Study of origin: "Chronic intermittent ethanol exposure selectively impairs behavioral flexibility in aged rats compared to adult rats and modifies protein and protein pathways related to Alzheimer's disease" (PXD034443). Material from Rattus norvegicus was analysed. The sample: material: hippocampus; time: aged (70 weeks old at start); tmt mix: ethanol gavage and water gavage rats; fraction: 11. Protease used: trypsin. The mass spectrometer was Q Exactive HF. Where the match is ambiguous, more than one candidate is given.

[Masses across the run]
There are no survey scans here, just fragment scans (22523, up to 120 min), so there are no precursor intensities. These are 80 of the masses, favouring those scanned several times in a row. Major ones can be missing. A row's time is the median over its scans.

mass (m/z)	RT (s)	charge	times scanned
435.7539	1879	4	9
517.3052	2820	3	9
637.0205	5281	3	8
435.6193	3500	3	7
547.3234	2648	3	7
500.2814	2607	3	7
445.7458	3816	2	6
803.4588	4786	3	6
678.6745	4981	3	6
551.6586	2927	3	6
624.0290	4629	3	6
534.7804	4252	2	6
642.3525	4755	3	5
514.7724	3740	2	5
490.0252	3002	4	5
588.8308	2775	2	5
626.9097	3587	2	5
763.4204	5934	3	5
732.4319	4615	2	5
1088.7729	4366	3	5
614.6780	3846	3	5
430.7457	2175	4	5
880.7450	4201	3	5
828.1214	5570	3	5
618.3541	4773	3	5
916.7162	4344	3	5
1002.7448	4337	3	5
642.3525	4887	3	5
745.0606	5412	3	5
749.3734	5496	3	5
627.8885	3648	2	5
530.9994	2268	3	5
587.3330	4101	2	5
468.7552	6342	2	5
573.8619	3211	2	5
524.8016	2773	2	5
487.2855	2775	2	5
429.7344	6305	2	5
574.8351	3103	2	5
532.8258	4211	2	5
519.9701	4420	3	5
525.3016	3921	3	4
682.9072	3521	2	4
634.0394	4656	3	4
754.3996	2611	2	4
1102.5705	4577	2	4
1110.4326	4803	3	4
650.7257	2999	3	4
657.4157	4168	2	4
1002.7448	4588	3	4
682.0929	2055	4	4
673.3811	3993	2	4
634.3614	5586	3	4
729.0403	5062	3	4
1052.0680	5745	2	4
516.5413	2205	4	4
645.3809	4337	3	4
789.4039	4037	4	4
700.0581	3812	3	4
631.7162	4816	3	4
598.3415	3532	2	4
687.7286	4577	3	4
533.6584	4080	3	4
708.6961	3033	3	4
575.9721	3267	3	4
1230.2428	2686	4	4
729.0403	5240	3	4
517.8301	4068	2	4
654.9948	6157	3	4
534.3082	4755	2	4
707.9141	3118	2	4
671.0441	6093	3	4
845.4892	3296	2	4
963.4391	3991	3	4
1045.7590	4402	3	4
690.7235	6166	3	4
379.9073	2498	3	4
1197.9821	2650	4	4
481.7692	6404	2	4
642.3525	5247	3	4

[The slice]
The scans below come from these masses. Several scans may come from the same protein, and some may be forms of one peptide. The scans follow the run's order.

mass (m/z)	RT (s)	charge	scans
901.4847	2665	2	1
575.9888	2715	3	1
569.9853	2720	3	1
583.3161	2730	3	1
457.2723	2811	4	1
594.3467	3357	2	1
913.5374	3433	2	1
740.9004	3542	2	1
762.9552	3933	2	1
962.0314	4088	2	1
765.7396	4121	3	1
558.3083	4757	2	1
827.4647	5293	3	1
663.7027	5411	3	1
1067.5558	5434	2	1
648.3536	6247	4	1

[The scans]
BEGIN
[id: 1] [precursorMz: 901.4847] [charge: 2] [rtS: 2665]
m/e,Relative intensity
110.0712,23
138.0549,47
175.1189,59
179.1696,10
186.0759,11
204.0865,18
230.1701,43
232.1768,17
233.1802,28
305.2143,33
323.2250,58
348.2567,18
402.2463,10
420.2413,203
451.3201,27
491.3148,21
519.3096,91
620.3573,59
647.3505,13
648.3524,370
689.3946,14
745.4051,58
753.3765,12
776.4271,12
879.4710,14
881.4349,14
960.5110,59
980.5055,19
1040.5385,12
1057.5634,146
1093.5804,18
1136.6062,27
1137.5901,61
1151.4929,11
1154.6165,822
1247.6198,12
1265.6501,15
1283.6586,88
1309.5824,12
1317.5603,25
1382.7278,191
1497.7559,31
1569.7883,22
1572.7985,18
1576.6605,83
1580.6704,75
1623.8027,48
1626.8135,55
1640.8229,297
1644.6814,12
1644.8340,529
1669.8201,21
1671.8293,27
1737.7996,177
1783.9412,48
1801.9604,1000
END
Rank 1: [TMTpro]-DVEPPPSSSTVGAVR
Match confidence: almost certain
Competing matches: -
Ion assignments:
  175.1189 y1 +R
  402.2463 y4 +GAV
  689.3946 y7 +STV
  776.4271 y8 +S
  960.5110 y10 +PS
  1057.5634 y11 +P
  1154.6165 y12 +P
  1283.6586 y13 +E
  1382.7278 y14 +V
  420.2413 b1 +[TMTpro]-D
  519.3096 b2 +V
  648.3524 b3 +E
  745.4051 b4 +P
  1040.5385 y11-NH3
  1136.6062 y12-H2O
  1137.5901 y12-NH3
  1265.6501 y13-H2O
  491.3148 a2
  620.3573 a3
  1801.9604 precursor
  305.2143 whole tag

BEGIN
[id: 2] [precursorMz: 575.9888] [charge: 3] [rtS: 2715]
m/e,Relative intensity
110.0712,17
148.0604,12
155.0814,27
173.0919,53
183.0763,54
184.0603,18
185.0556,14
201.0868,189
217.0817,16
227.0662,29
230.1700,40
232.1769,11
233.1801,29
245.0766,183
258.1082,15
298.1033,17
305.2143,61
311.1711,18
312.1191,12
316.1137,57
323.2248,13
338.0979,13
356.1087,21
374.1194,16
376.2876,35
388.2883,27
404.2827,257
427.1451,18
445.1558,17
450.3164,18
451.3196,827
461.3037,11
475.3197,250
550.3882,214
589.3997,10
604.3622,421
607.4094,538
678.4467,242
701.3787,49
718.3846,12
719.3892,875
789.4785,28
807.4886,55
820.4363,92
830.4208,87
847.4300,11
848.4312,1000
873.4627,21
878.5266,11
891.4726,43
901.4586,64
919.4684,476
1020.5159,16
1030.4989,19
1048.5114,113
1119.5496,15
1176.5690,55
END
Rank 1: [TMTpro]-VAEDEAEAGVK[TMTpro]
Match confidence: almost certain
Competing matches: -
Ion assignments:
  451.3196 y1 +K[TMTpro]
  550.3882 y2 +V
  607.4094 y3 +G
  678.4467 y4 +A
  807.4886 y5 +E
  878.5266 y6 +A
  404.2827 b1 +[TMTpro]-V
  475.3197 b2 +A
  604.3622 b3 +E
  719.3892 b4 +D
  848.4312 b5 +E
  919.4684 b6 +A
  1048.5114 b7 +E
  1119.5496 b8 +A
  1176.5690 b9 +G
  589.3997 y3-H2O
  789.4785 y5-H2O
  701.3787 b4-H2O
  830.4208 b5-H2O
  901.4586 b6-H2O
  1030.4989 b7-H2O
  376.2876 a1
  820.4363 a5
  891.4726 a6
  1020.5159 a7
  173.0919 AE-CO internal
  183.0763 AE-H2O internal
  201.0868 AE internal
  217.0817 ED-CO internal
  227.0662 ED-H2O internal
  245.0766 ED internal
  258.1082 EAG internal
  298.1033 AED-H2O internal
  316.1137 AED internal
  356.1087 EDE-H2O internal
  374.1194 EDE internal
  445.1558 AEDE internal
  305.2143 whole tag

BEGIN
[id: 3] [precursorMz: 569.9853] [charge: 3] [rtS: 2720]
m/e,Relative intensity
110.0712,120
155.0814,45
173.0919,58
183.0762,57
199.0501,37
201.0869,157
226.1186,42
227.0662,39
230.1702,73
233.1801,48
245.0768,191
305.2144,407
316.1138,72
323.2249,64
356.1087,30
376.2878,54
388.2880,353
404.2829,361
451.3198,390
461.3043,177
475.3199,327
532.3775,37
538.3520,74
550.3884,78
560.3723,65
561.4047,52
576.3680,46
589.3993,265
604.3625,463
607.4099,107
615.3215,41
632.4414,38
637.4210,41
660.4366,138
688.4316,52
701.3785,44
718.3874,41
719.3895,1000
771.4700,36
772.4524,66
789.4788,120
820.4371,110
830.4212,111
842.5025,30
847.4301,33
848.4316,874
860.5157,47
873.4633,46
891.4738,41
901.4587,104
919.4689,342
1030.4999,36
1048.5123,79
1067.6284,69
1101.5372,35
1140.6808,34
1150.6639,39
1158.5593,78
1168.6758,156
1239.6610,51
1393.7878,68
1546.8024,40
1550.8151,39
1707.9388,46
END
Rank 1: no reliable match

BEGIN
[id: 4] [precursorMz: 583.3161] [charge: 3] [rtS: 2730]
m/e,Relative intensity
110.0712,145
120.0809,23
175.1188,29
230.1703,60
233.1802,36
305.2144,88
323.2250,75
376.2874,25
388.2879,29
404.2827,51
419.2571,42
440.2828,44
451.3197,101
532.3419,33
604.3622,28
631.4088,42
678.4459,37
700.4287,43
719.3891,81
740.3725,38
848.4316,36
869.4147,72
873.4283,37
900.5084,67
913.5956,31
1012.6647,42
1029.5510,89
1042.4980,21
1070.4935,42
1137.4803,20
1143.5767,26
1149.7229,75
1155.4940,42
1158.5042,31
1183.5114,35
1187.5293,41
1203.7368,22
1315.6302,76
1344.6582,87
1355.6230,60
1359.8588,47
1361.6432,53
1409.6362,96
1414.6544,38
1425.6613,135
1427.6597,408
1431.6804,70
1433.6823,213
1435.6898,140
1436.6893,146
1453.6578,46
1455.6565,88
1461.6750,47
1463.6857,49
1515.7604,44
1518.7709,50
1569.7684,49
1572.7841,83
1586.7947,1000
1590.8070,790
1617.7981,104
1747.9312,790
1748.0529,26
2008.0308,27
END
Rank 1: [TMTpro]-VAEDEAEAGVK[TMTpro] plus a sodium ion in place of a proton (+21.982 Da), site not determined
Match confidence: about even
Competing matches: -
Ion assignments:
  451.3197 y1 +K[TMTpro]
  678.4459 y4 +AGV
  900.5084 y6 +AE[Cation:Na]
  1029.5510 y7 +E
  1344.6582 y10 +AED
  404.2827 b1 +[TMTpro]-V
  604.3622 b3 +AE
  719.3891 b4 +D
  848.4316 b5 +E
  1070.4935 b7 +AE[Cation:Na]
  376.2874 a1
  1042.4980 a7
  1747.9312 precursor
  305.2144 whole tag

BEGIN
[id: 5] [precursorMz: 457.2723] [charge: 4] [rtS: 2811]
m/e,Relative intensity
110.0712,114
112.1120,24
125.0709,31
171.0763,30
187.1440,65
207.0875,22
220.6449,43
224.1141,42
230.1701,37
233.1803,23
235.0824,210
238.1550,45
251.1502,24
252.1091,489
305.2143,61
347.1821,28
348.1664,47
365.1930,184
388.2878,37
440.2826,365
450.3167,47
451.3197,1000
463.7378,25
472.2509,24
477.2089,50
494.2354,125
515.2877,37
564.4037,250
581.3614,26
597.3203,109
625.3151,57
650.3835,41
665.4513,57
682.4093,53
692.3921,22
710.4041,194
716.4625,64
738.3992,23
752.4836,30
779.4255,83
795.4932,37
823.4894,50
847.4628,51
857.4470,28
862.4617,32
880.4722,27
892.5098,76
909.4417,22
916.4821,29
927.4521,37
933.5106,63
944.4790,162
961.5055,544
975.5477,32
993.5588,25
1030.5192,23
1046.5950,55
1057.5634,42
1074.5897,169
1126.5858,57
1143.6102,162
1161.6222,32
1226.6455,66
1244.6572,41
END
Rank 1: [TMTpro]-NHLEYLSTLK[TMTpro]
Match confidence: almost certain
Competing matches: -
Ion assignments:
  451.3197 y1 +K[TMTpro]
  564.4037 y2 +L
  665.4513 y3 +T
  752.4836 y4 +S
  961.5055 b5
  1074.5897 b6 +L
  1161.6222 b7 +S
  944.4790 b5-NH3
  472.2509 b5-H2O(2+)
  1057.5634 b6-NH3
  1143.6102 b7-H2O
  1244.6572 b8-H2O
  933.5106 a5
  1046.5950 a6
  251.1502 HL internal
  110.0712 immonium H
  305.2143 whole tag

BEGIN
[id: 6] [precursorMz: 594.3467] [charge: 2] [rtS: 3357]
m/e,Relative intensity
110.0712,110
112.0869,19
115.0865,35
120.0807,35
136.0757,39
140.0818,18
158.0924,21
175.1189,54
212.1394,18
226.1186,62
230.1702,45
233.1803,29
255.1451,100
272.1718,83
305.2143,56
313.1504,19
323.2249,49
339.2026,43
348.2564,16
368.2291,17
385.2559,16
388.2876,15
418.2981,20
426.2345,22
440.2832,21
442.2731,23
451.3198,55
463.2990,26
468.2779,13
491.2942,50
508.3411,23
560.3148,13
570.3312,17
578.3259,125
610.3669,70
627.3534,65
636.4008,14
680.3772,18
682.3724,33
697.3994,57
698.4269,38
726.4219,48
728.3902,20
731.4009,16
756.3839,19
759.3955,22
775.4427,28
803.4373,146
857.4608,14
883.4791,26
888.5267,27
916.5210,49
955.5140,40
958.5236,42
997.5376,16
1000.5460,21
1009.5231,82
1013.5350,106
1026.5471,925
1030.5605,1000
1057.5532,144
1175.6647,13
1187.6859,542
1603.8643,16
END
Rank 1: [TMTpro]-WSPQIPR
Match confidence: almost certain
Competing matches: -
Ion assignments:
  175.1189 y1 +R
  272.1718 y2 +P
  385.2559 y3 +I
  610.3669 y5 +PQ
  697.3994 y6 +S
  491.2942 b1 +[TMTpro]-W
  578.3259 b2 +S
  803.4373 b4 +PQ
  916.5210 b5 +I
  158.0924 y1-NH3
  255.1451 y2-NH3
  368.2291 y3-NH3
  680.3772 y6-NH3
  560.3148 b2-H2O
  463.2990 a1
  775.4427 a4
  888.5267 a5
  1187.6859 precursor
  112.0869 immonium R-NH3
  305.2143 whole tag

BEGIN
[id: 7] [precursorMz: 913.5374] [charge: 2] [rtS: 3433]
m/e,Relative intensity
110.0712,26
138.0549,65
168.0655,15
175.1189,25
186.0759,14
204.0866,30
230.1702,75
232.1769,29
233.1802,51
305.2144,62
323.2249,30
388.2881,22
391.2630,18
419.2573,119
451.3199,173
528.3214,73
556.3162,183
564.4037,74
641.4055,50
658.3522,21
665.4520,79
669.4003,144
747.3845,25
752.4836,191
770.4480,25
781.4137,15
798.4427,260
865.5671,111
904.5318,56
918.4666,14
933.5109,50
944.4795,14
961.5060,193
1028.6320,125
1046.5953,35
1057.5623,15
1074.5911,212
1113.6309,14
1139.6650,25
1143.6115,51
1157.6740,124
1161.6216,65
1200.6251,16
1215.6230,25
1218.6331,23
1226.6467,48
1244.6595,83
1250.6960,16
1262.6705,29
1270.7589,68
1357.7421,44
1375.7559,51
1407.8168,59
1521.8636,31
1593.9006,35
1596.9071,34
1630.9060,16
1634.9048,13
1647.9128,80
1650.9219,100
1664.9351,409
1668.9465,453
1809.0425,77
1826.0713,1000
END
The same neutral mass as scan 5, in a different charge state, but 10 min later. The peaks in common include scan 5's b5, b6, b7, y1, y2, y3 and y4.
Rank 1: [TMTpro]-NHLEYLSTLK[TMTpro]
Match confidence: almost certain
Competing matches: -
Ion assignments:
  451.3199 y1 +K[TMTpro]
  564.4037 y2 +L
  665.4520 y3 +T
  752.4836 y4 +S
  865.5671 y5 +L
  1028.6320 y6 +Y
  1157.6740 y7 +E
  1270.7589 y8 +L
  1407.8168 y9 +H
  419.2573 b1 +[TMTpro]-N
  556.3162 b2 +H
  669.4003 b3 +L
  798.4427 b4 +E
  961.5060 b5 +Y
  1074.5911 b6 +L
  1161.6216 b7 +S
  1262.6705 b8 +T
  1375.7559 b9 +L
  1139.6650 y7-H2O
  781.4137 b4-NH3
  944.4795 b5-NH3
  1057.5623 b6-NH3
  1143.6115 b7-H2O
  1244.6595 b8-H2O
  1357.7421 b9-H2O
  391.2630 a1
  528.3214 a2
  641.4055 a3
  770.4480 a4
  933.5109 a5
  1046.5953 a6
  904.5318 precursor-H2O(2+)
  1826.0713 precursor
  110.0712 immonium H
  305.2144 whole tag

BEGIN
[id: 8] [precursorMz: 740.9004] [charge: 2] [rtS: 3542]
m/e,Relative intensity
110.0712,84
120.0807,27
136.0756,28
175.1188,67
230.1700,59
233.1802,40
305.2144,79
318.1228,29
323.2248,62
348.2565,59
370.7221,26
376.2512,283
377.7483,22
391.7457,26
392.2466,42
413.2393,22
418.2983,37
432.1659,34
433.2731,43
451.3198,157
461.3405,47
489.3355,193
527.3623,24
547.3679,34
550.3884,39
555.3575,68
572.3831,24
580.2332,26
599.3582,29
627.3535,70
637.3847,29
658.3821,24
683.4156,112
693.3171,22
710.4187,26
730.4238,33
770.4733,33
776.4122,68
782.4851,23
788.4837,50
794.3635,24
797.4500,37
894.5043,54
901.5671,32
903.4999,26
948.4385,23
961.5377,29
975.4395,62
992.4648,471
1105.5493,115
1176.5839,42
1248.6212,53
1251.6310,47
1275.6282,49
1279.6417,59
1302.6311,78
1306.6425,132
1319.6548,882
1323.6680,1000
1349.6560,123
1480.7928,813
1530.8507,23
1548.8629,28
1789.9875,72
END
Rank 1: [TMTpro]-AIPTTIMNC[Carbamidomethyl]R
Match confidence: almost certain
Competing matches: -
Ion assignments:
  175.1188 y1 +R
  580.2332 y4 +MNC[Carbamidomethyl]
  693.3171 y5 +I
  794.3635 y6 +T
  992.4648 y8 +PT
  1105.5493 y9 +I
  376.2512 b1 +[TMTpro]-A
  489.3355 b2 +I
  788.4837 b5 +PTT
  901.5671 b6 +I
  318.1228 y2-NH3
  432.1659 y3-NH3
  975.4395 y8-NH3
  770.4733 b5-H2O
  348.2565 a1
  461.3405 a2
  1480.7928 precursor
  413.2393 IPTT internal
  305.2144 whole tag

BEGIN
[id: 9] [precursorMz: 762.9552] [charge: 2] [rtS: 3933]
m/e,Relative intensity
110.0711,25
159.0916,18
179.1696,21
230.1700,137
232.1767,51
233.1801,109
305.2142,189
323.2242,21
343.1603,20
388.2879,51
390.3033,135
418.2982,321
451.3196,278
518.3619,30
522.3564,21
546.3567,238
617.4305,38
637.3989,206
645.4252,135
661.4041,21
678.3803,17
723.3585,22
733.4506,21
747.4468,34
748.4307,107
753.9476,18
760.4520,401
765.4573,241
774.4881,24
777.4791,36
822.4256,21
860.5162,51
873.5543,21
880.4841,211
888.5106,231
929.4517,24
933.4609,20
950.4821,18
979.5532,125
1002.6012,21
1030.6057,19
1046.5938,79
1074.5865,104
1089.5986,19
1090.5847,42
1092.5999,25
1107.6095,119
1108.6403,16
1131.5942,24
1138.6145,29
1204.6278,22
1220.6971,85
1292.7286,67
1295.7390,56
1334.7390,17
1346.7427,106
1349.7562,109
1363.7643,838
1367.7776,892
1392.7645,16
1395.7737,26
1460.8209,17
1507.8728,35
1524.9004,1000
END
Rank 1: [TMTpro]-LQVDQWK[TMTpro]
Match confidence: almost certain
Competing matches: -
Ion assignments:
  451.3196 y1 +K[TMTpro]
  637.3989 y2 +W
  765.4573 y3 +Q
  880.4841 y4 +D
  979.5532 y5 +V
  1107.6095 y6 +Q
  418.2982 b1 +[TMTpro]-L
  546.3567 b2 +Q
  645.4252 b3 +V
  760.4520 b4 +D
  888.5106 b5 +Q
  1074.5865 b6 +W
  747.4468 y3-H2O
  748.4307 y3-NH3
  1089.5986 y6-H2O
  1090.5847 y6-NH3
  390.3033 a1
  518.3619 a2
  617.4305 a3
  860.5162 a5
  1046.5938 a6
  753.9476 precursor-H2O(2+)
  1524.9004 precursor
  343.1603 QVD internal
  159.0916 immonium W
  305.2142 whole tag

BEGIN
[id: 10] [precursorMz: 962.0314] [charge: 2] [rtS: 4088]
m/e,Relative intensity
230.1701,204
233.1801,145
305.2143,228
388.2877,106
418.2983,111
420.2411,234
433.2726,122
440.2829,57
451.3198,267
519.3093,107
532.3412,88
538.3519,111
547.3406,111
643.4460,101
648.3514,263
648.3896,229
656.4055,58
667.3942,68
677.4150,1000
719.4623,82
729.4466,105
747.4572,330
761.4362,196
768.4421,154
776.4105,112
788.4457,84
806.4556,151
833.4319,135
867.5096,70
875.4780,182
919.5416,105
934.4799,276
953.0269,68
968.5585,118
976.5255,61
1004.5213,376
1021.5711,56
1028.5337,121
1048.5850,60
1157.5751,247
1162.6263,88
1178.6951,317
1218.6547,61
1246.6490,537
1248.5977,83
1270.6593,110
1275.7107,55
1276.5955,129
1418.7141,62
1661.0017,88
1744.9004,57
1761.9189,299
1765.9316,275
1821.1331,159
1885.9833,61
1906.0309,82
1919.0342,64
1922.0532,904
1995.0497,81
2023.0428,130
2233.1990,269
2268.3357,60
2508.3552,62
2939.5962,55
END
Rank 1: [TMTpro]-DVELNELEPEK[TMTpro]
Match confidence: almost certain
Competing matches: -
Ion assignments:
  451.3198 y1 +K[TMTpro]
  677.4150 y3 +PE
  806.4556 y4 +E
  919.5416 y5 +L
  1048.5850 y6 +E
  1162.6263 y7 +N
  1275.7107 y8 +L
  420.2411 b1 +[TMTpro]-D
  519.3093 b2 +V
  648.3514 b3 +E
  761.4362 b4 +L
  875.4780 b5 +N
  1004.5213 b6 +E
  1246.6490 b8 +LE
  788.4457 y4-H2O
  976.5255 a6
  1218.6547 a8
  953.0269 precursor-H2O(2+)
  305.2143 whole tag

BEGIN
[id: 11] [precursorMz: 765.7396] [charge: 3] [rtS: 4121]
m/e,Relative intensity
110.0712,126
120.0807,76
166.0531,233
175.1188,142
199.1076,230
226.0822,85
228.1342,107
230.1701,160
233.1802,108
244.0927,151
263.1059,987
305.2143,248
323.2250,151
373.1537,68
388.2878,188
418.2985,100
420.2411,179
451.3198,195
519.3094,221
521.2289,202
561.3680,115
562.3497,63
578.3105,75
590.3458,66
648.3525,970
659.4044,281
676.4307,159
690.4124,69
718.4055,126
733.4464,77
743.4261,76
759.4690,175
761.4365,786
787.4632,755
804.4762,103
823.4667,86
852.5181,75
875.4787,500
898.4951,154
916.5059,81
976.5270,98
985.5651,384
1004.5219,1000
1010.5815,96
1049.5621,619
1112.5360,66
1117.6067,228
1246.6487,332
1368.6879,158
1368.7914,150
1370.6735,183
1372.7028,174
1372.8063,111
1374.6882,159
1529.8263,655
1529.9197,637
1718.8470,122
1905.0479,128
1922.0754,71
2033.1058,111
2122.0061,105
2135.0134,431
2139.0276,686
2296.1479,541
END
Compared with scan 10, the neutral mass is about 372.15 Da heavier. Recurring here: scan 10's b1, b2, b3, b4, b5, b6 and b8. Moved by the same mass: scan 10's y1 to 823.4667 (y4 here), y3 to 1049.5621 (y6 here).
Rank 1: [TMTpro]-DVELNELEPEK[TMTpro]QPM[Oxidation]
Match confidence: almost certain
Competing matches: -
Ion assignments:
  166.0531 y1 +M[Oxidation]
  263.1059 y2 +P
  823.4667 y4 +K[TMTpro]Q
  1049.5621 y6 +PE
  420.2411 b1 +[TMTpro]-D
  519.3094 b2 +V
  648.3525 b3 +E
  761.4365 b4 +L
  875.4787 b5 +N
  1004.5219 b6 +E
  1117.6067 b7 +L
  1246.6487 b8 +E
  1905.0479 b11 +PEK[TMTpro]
  2033.1058 b12 +Q
  199.1076 y2-CH4SO
  373.1537 y3-H2O
  759.4690 y4-CH4SO
  985.5651 y6-CH4SO
  743.4261 b4-H2O
  733.4464 a4
  976.5270 a6
  226.0822 NE-H2O internal
  228.1342 LN internal
  244.0927 NE internal
  561.3680 K[TMTpro]Q internal
  562.3497 EK[TMTpro] internal
  659.4044 PEK[TMTpro] internal
  690.4124 EK[TMTpro]Q internal
  787.4632 PEK[TMTpro]Q internal
  305.2143 whole tag

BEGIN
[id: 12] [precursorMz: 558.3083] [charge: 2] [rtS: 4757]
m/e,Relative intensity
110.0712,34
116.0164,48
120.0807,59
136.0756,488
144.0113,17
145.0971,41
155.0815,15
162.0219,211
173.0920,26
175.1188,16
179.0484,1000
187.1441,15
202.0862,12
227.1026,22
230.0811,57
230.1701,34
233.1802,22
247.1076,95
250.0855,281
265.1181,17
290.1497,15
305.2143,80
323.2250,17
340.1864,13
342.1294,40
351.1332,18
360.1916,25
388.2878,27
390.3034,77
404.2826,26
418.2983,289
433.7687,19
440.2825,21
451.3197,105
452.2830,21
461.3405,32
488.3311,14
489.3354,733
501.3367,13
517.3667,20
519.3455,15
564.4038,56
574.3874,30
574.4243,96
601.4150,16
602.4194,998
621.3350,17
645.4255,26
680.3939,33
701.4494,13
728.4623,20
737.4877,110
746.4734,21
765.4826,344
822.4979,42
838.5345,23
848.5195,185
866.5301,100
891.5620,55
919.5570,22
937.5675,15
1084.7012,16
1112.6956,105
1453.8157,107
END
Rank 1: unknown

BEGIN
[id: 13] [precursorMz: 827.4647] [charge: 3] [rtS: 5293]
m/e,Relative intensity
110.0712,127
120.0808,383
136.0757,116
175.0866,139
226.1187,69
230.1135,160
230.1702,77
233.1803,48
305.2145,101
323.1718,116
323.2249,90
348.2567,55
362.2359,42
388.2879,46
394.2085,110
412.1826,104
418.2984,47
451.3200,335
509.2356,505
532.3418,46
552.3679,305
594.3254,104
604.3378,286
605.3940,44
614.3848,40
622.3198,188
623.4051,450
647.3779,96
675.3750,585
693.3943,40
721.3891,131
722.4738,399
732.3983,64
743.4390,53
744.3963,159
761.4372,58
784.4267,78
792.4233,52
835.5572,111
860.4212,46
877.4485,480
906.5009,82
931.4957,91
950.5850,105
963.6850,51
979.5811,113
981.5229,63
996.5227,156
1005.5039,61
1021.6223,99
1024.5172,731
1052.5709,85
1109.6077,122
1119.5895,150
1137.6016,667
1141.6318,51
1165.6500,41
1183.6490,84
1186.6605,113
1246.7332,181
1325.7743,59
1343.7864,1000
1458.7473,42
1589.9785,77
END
Rank 1: [TMTpro]-GQNAW[Oxidation]FLPPQADIVATK[TMTpro]
Match confidence: highly likely
Competing matches: -
Ion assignments:
  451.3200 y1 +K[TMTpro]
  552.3679 y2 +T
  623.4051 y3 +A
  722.4738 y4 +V
  835.5572 y5 +I
  950.5850 y6 +D
  1021.6223 y7 +A
  1246.7332 y9 +PQ
  1343.7864 y10 +P
  362.2359 b1 +[TMTpro]-G
  604.3378 b3 +QN
  675.3750 b4 +A
  877.4485 b5 +W[Oxidation]
  1024.5172 b6 +F
  1137.6016 b7 +L
  605.3940 y3-H2O
  1325.7743 y10-H2O
  860.4212 b5-NH3
  1119.5895 b7-H2O
  647.3779 a4
  996.5227 a6
  1109.6077 a7
  226.1187 PQ internal
  323.1718 PPQ internal
  394.2085 PPQA internal
  412.1826 PQAD internal
  509.2356 PPQAD internal
  622.3198 PPQADI internal
  120.0808 immonium F
  305.2145 whole tag

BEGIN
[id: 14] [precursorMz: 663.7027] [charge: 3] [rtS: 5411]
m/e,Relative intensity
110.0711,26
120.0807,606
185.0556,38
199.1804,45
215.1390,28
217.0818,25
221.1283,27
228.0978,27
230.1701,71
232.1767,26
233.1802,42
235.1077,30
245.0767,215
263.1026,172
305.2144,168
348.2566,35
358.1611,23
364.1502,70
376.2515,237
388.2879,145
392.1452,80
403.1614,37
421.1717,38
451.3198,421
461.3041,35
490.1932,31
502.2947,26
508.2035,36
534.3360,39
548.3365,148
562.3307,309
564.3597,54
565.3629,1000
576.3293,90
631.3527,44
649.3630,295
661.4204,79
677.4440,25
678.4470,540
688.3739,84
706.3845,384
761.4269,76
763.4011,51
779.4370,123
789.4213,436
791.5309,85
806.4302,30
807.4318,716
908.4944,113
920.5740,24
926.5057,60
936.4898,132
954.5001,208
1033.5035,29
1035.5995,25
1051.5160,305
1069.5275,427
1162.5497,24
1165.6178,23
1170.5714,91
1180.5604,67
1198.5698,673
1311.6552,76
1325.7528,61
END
Rank 1: [TMTpro]-AWSGTFDELLNK[TMTpro]
Match confidence: almost certain
Competing matches: -
Ion assignments:
  451.3198 y1 +K[TMTpro]
  565.3629 y2 +N
  678.4470 y3 +L
  791.5309 y4 +L
  920.5740 y5 +E
  1035.5995 y6 +D
  376.2515 b1 +[TMTpro]-A
  562.3307 b2 +W
  649.3630 b3 +S
  706.3845 b4 +G
  807.4318 b5 +T
  954.5001 b6 +F
  1069.5275 b7 +D
  1198.5698 b8 +E
  1311.6552 b9 +L
  548.3365 y2-NH3
  661.4204 y3-NH3
  631.3527 b3-H2O
  688.3739 b4-H2O
  789.4213 b5-H2O
  936.4898 b6-H2O
  1051.5160 b7-H2O
  1180.5604 b8-H2O
  348.2566 a1
  534.3360 a2
  779.4370 a5
  926.5057 a6
  1170.5714 a8
  217.0818 DE-CO internal
  235.1077 FD-CO internal
  245.0767 DE internal
  263.1026 FD internal
  358.1611 DEL internal
  364.1502 TFD internal
  392.1452 FDE internal
  421.1717 GTFD internal
  120.0807 immonium F
  305.2144 whole tag

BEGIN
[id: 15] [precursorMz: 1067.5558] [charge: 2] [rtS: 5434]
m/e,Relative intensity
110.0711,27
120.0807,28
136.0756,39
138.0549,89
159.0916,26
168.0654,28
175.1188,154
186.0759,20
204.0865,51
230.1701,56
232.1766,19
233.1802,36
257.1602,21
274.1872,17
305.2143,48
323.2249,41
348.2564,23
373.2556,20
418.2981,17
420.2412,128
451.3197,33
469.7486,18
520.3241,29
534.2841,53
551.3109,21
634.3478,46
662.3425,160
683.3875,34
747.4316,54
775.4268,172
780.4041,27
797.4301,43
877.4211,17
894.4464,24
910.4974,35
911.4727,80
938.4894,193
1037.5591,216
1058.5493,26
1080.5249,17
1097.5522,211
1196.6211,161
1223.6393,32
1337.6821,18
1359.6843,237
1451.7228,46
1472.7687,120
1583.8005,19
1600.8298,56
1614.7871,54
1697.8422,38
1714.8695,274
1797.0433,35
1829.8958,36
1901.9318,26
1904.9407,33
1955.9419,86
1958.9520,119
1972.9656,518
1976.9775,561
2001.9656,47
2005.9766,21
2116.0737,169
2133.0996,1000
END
Rank 1: [TMTpro]-DNQLYVWNNYFVVR
Match confidence: almost certain
Competing matches: -
Ion assignments:
  175.1188 y1 +R
  274.1872 y2 +V
  373.2556 y3 +V
  520.3241 y4 +F
  683.3875 y5 +Y
  797.4301 y6 +N
  911.4727 y7 +N
  1097.5522 y8 +W
  1196.6211 y9 +V
  1359.6843 y10 +Y
  1472.7687 y11 +L
  1600.8298 y12 +Q
  1714.8695 y13 +N
  420.2412 b1 +[TMTpro]-D
  534.2841 b2 +N
  662.3425 b3 +Q
  775.4268 b4 +L
  938.4894 b5 +Y
  1037.5591 b6 +V
  1223.6393 b7 +W
  1337.6821 b8 +N
  1451.7228 b9 +N
  1614.7871 b10 +Y
  257.1602 y2-NH3
  780.4041 y6-NH3
  894.4464 y7-NH3
  1080.5249 y8-NH3
  1583.8005 y12-NH3
  1697.8422 y13-NH3
  634.3478 a3
  747.4316 a4
  910.4974 a5
  1058.5493 precursor-H2O(2+)
  120.0807 immonium F
  136.0756 immonium Y
  159.0916 immonium W
  305.2143 whole tag

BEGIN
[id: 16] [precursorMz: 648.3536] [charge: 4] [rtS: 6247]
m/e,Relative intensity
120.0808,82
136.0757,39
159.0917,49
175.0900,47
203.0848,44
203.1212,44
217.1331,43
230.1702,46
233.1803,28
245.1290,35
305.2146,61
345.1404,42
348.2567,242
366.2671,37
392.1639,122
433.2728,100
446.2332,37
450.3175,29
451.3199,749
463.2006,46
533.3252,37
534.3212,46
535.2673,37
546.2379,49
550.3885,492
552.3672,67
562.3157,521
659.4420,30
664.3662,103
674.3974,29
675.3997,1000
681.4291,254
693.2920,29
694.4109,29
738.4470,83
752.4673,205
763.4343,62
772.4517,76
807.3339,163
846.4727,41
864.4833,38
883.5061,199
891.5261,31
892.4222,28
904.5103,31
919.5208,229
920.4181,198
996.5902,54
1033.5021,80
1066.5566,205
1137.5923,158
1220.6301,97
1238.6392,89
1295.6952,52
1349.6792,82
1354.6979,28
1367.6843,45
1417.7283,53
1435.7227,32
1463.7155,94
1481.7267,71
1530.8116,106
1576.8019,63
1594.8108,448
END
Rank 1: [TMTpro]-QELPFM[Oxidation]ATENIIMAMVK[TMTpro]
Match confidence: almost certain
Competing matches: -
Ion assignments:
  451.3199 y1 +K[TMTpro]
  550.3885 y2 +V
  681.4291 y3 +M
  752.4673 y4 +A
  883.5061 y5 +M
  996.5902 y6 +I
  433.2728 b1 +[TMTpro]-Q
  562.3157 b2 +E
  675.3997 b3 +L
  772.4517 b4 +P
  919.5208 b5 +F
  1066.5566 b6 +M[Oxidation]
  1137.5923 b7 +A
  1238.6392 b8 +T
  1367.6843 b9 +E
  1481.7267 b10 +N
  1594.8108 b11 +I
  1220.6301 b8-H2O
  1349.6792 b9-H2O
  1417.7283 b10-CH4SO
  1463.7155 b10-H2O
  1530.8116 b11-CH4SO
  1576.8019 b11-H2O
  534.3212 a2
  891.5261 a5
  1295.6952 precursor(2+)
  175.0900 MA-CO internal
  203.0848 MA internal
  217.1331 PF-CO internal
  245.1290 PF internal
  345.1404 TEN internal
  392.1639 PFM[Oxidation] internal
  463.2006 PFM[Oxidation]A internal
  693.2920 PFM[Oxidation]ATE internal
  120.0808 immonium F
  305.2146 whole tag

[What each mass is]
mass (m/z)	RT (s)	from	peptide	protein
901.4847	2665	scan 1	[TMTpro]-DVEPPPSSSTVGAVR	Phlpp1
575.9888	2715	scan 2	[TMTpro]-VAEDEAEAGVK[TMTpro]	Slc3a2
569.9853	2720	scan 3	unassigned	-
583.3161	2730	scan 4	[TMTpro]-VAEDEAEAGVK[TMTpro] with a sodium ion in place of a proton (+21.982 Da); the site is not settled (only a guess)	Slc3a2, if the peptide is right
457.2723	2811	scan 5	[TMTpro]-NHLEYLSTLK[TMTpro]	Slc3a2
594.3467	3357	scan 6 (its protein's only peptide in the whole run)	[TMTpro]-WSPQIPR	Ksr2 (rests on one peptide)
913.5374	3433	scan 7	[TMTpro]-NHLEYLSTLK[TMTpro]	Slc3a2
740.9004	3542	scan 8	[TMTpro]-AIPTTIMNC[Carbamidomethyl]R	Phlpp1
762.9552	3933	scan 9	[TMTpro]-LQVDQWK[TMTpro]	Arhgap39
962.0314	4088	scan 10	[TMTpro]-DVELNELEPEK[TMTpro]	Slc3a2
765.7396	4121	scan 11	[TMTpro]-DVELNELEPEK[TMTpro]QPM[Oxidation]	Slc3a2
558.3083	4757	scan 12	unassigned	-
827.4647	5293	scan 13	[TMTpro]-GQNAW[Oxidation]FLPPQADIVATK[TMTpro]	Slc3a2
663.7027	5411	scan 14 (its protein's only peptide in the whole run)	[TMTpro]-AWSGTFDELLNK[TMTpro]	Slc7a2 (rests on one peptide)
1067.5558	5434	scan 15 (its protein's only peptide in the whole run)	[TMTpro]-DNQLYVWNNYFVVR	Adgrl1 (rests on one peptide)
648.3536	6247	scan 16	[TMTpro]-QELPFM[Oxidation]ATENIIMAMVK[TMTpro]	Adsl

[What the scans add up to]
- Scans 1 and 8: 2 peptides of PH domain leucine-rich repeat protein phosphatase 1 (Phlpp1, Q9WTR8). These scans cover residues 246-260 and 1037-1046 of its 1696 residues.
- Scans 2, 5, 7, 10, 11 and 13: 5 peptides of Amino acid transporter heavy chain SLC3A2 (Slc3a2, Q794F9). These scans cover residues 11-24, 43-53, 139-148 and 207-223 of its 527 residues. Scan 4 may belong here too.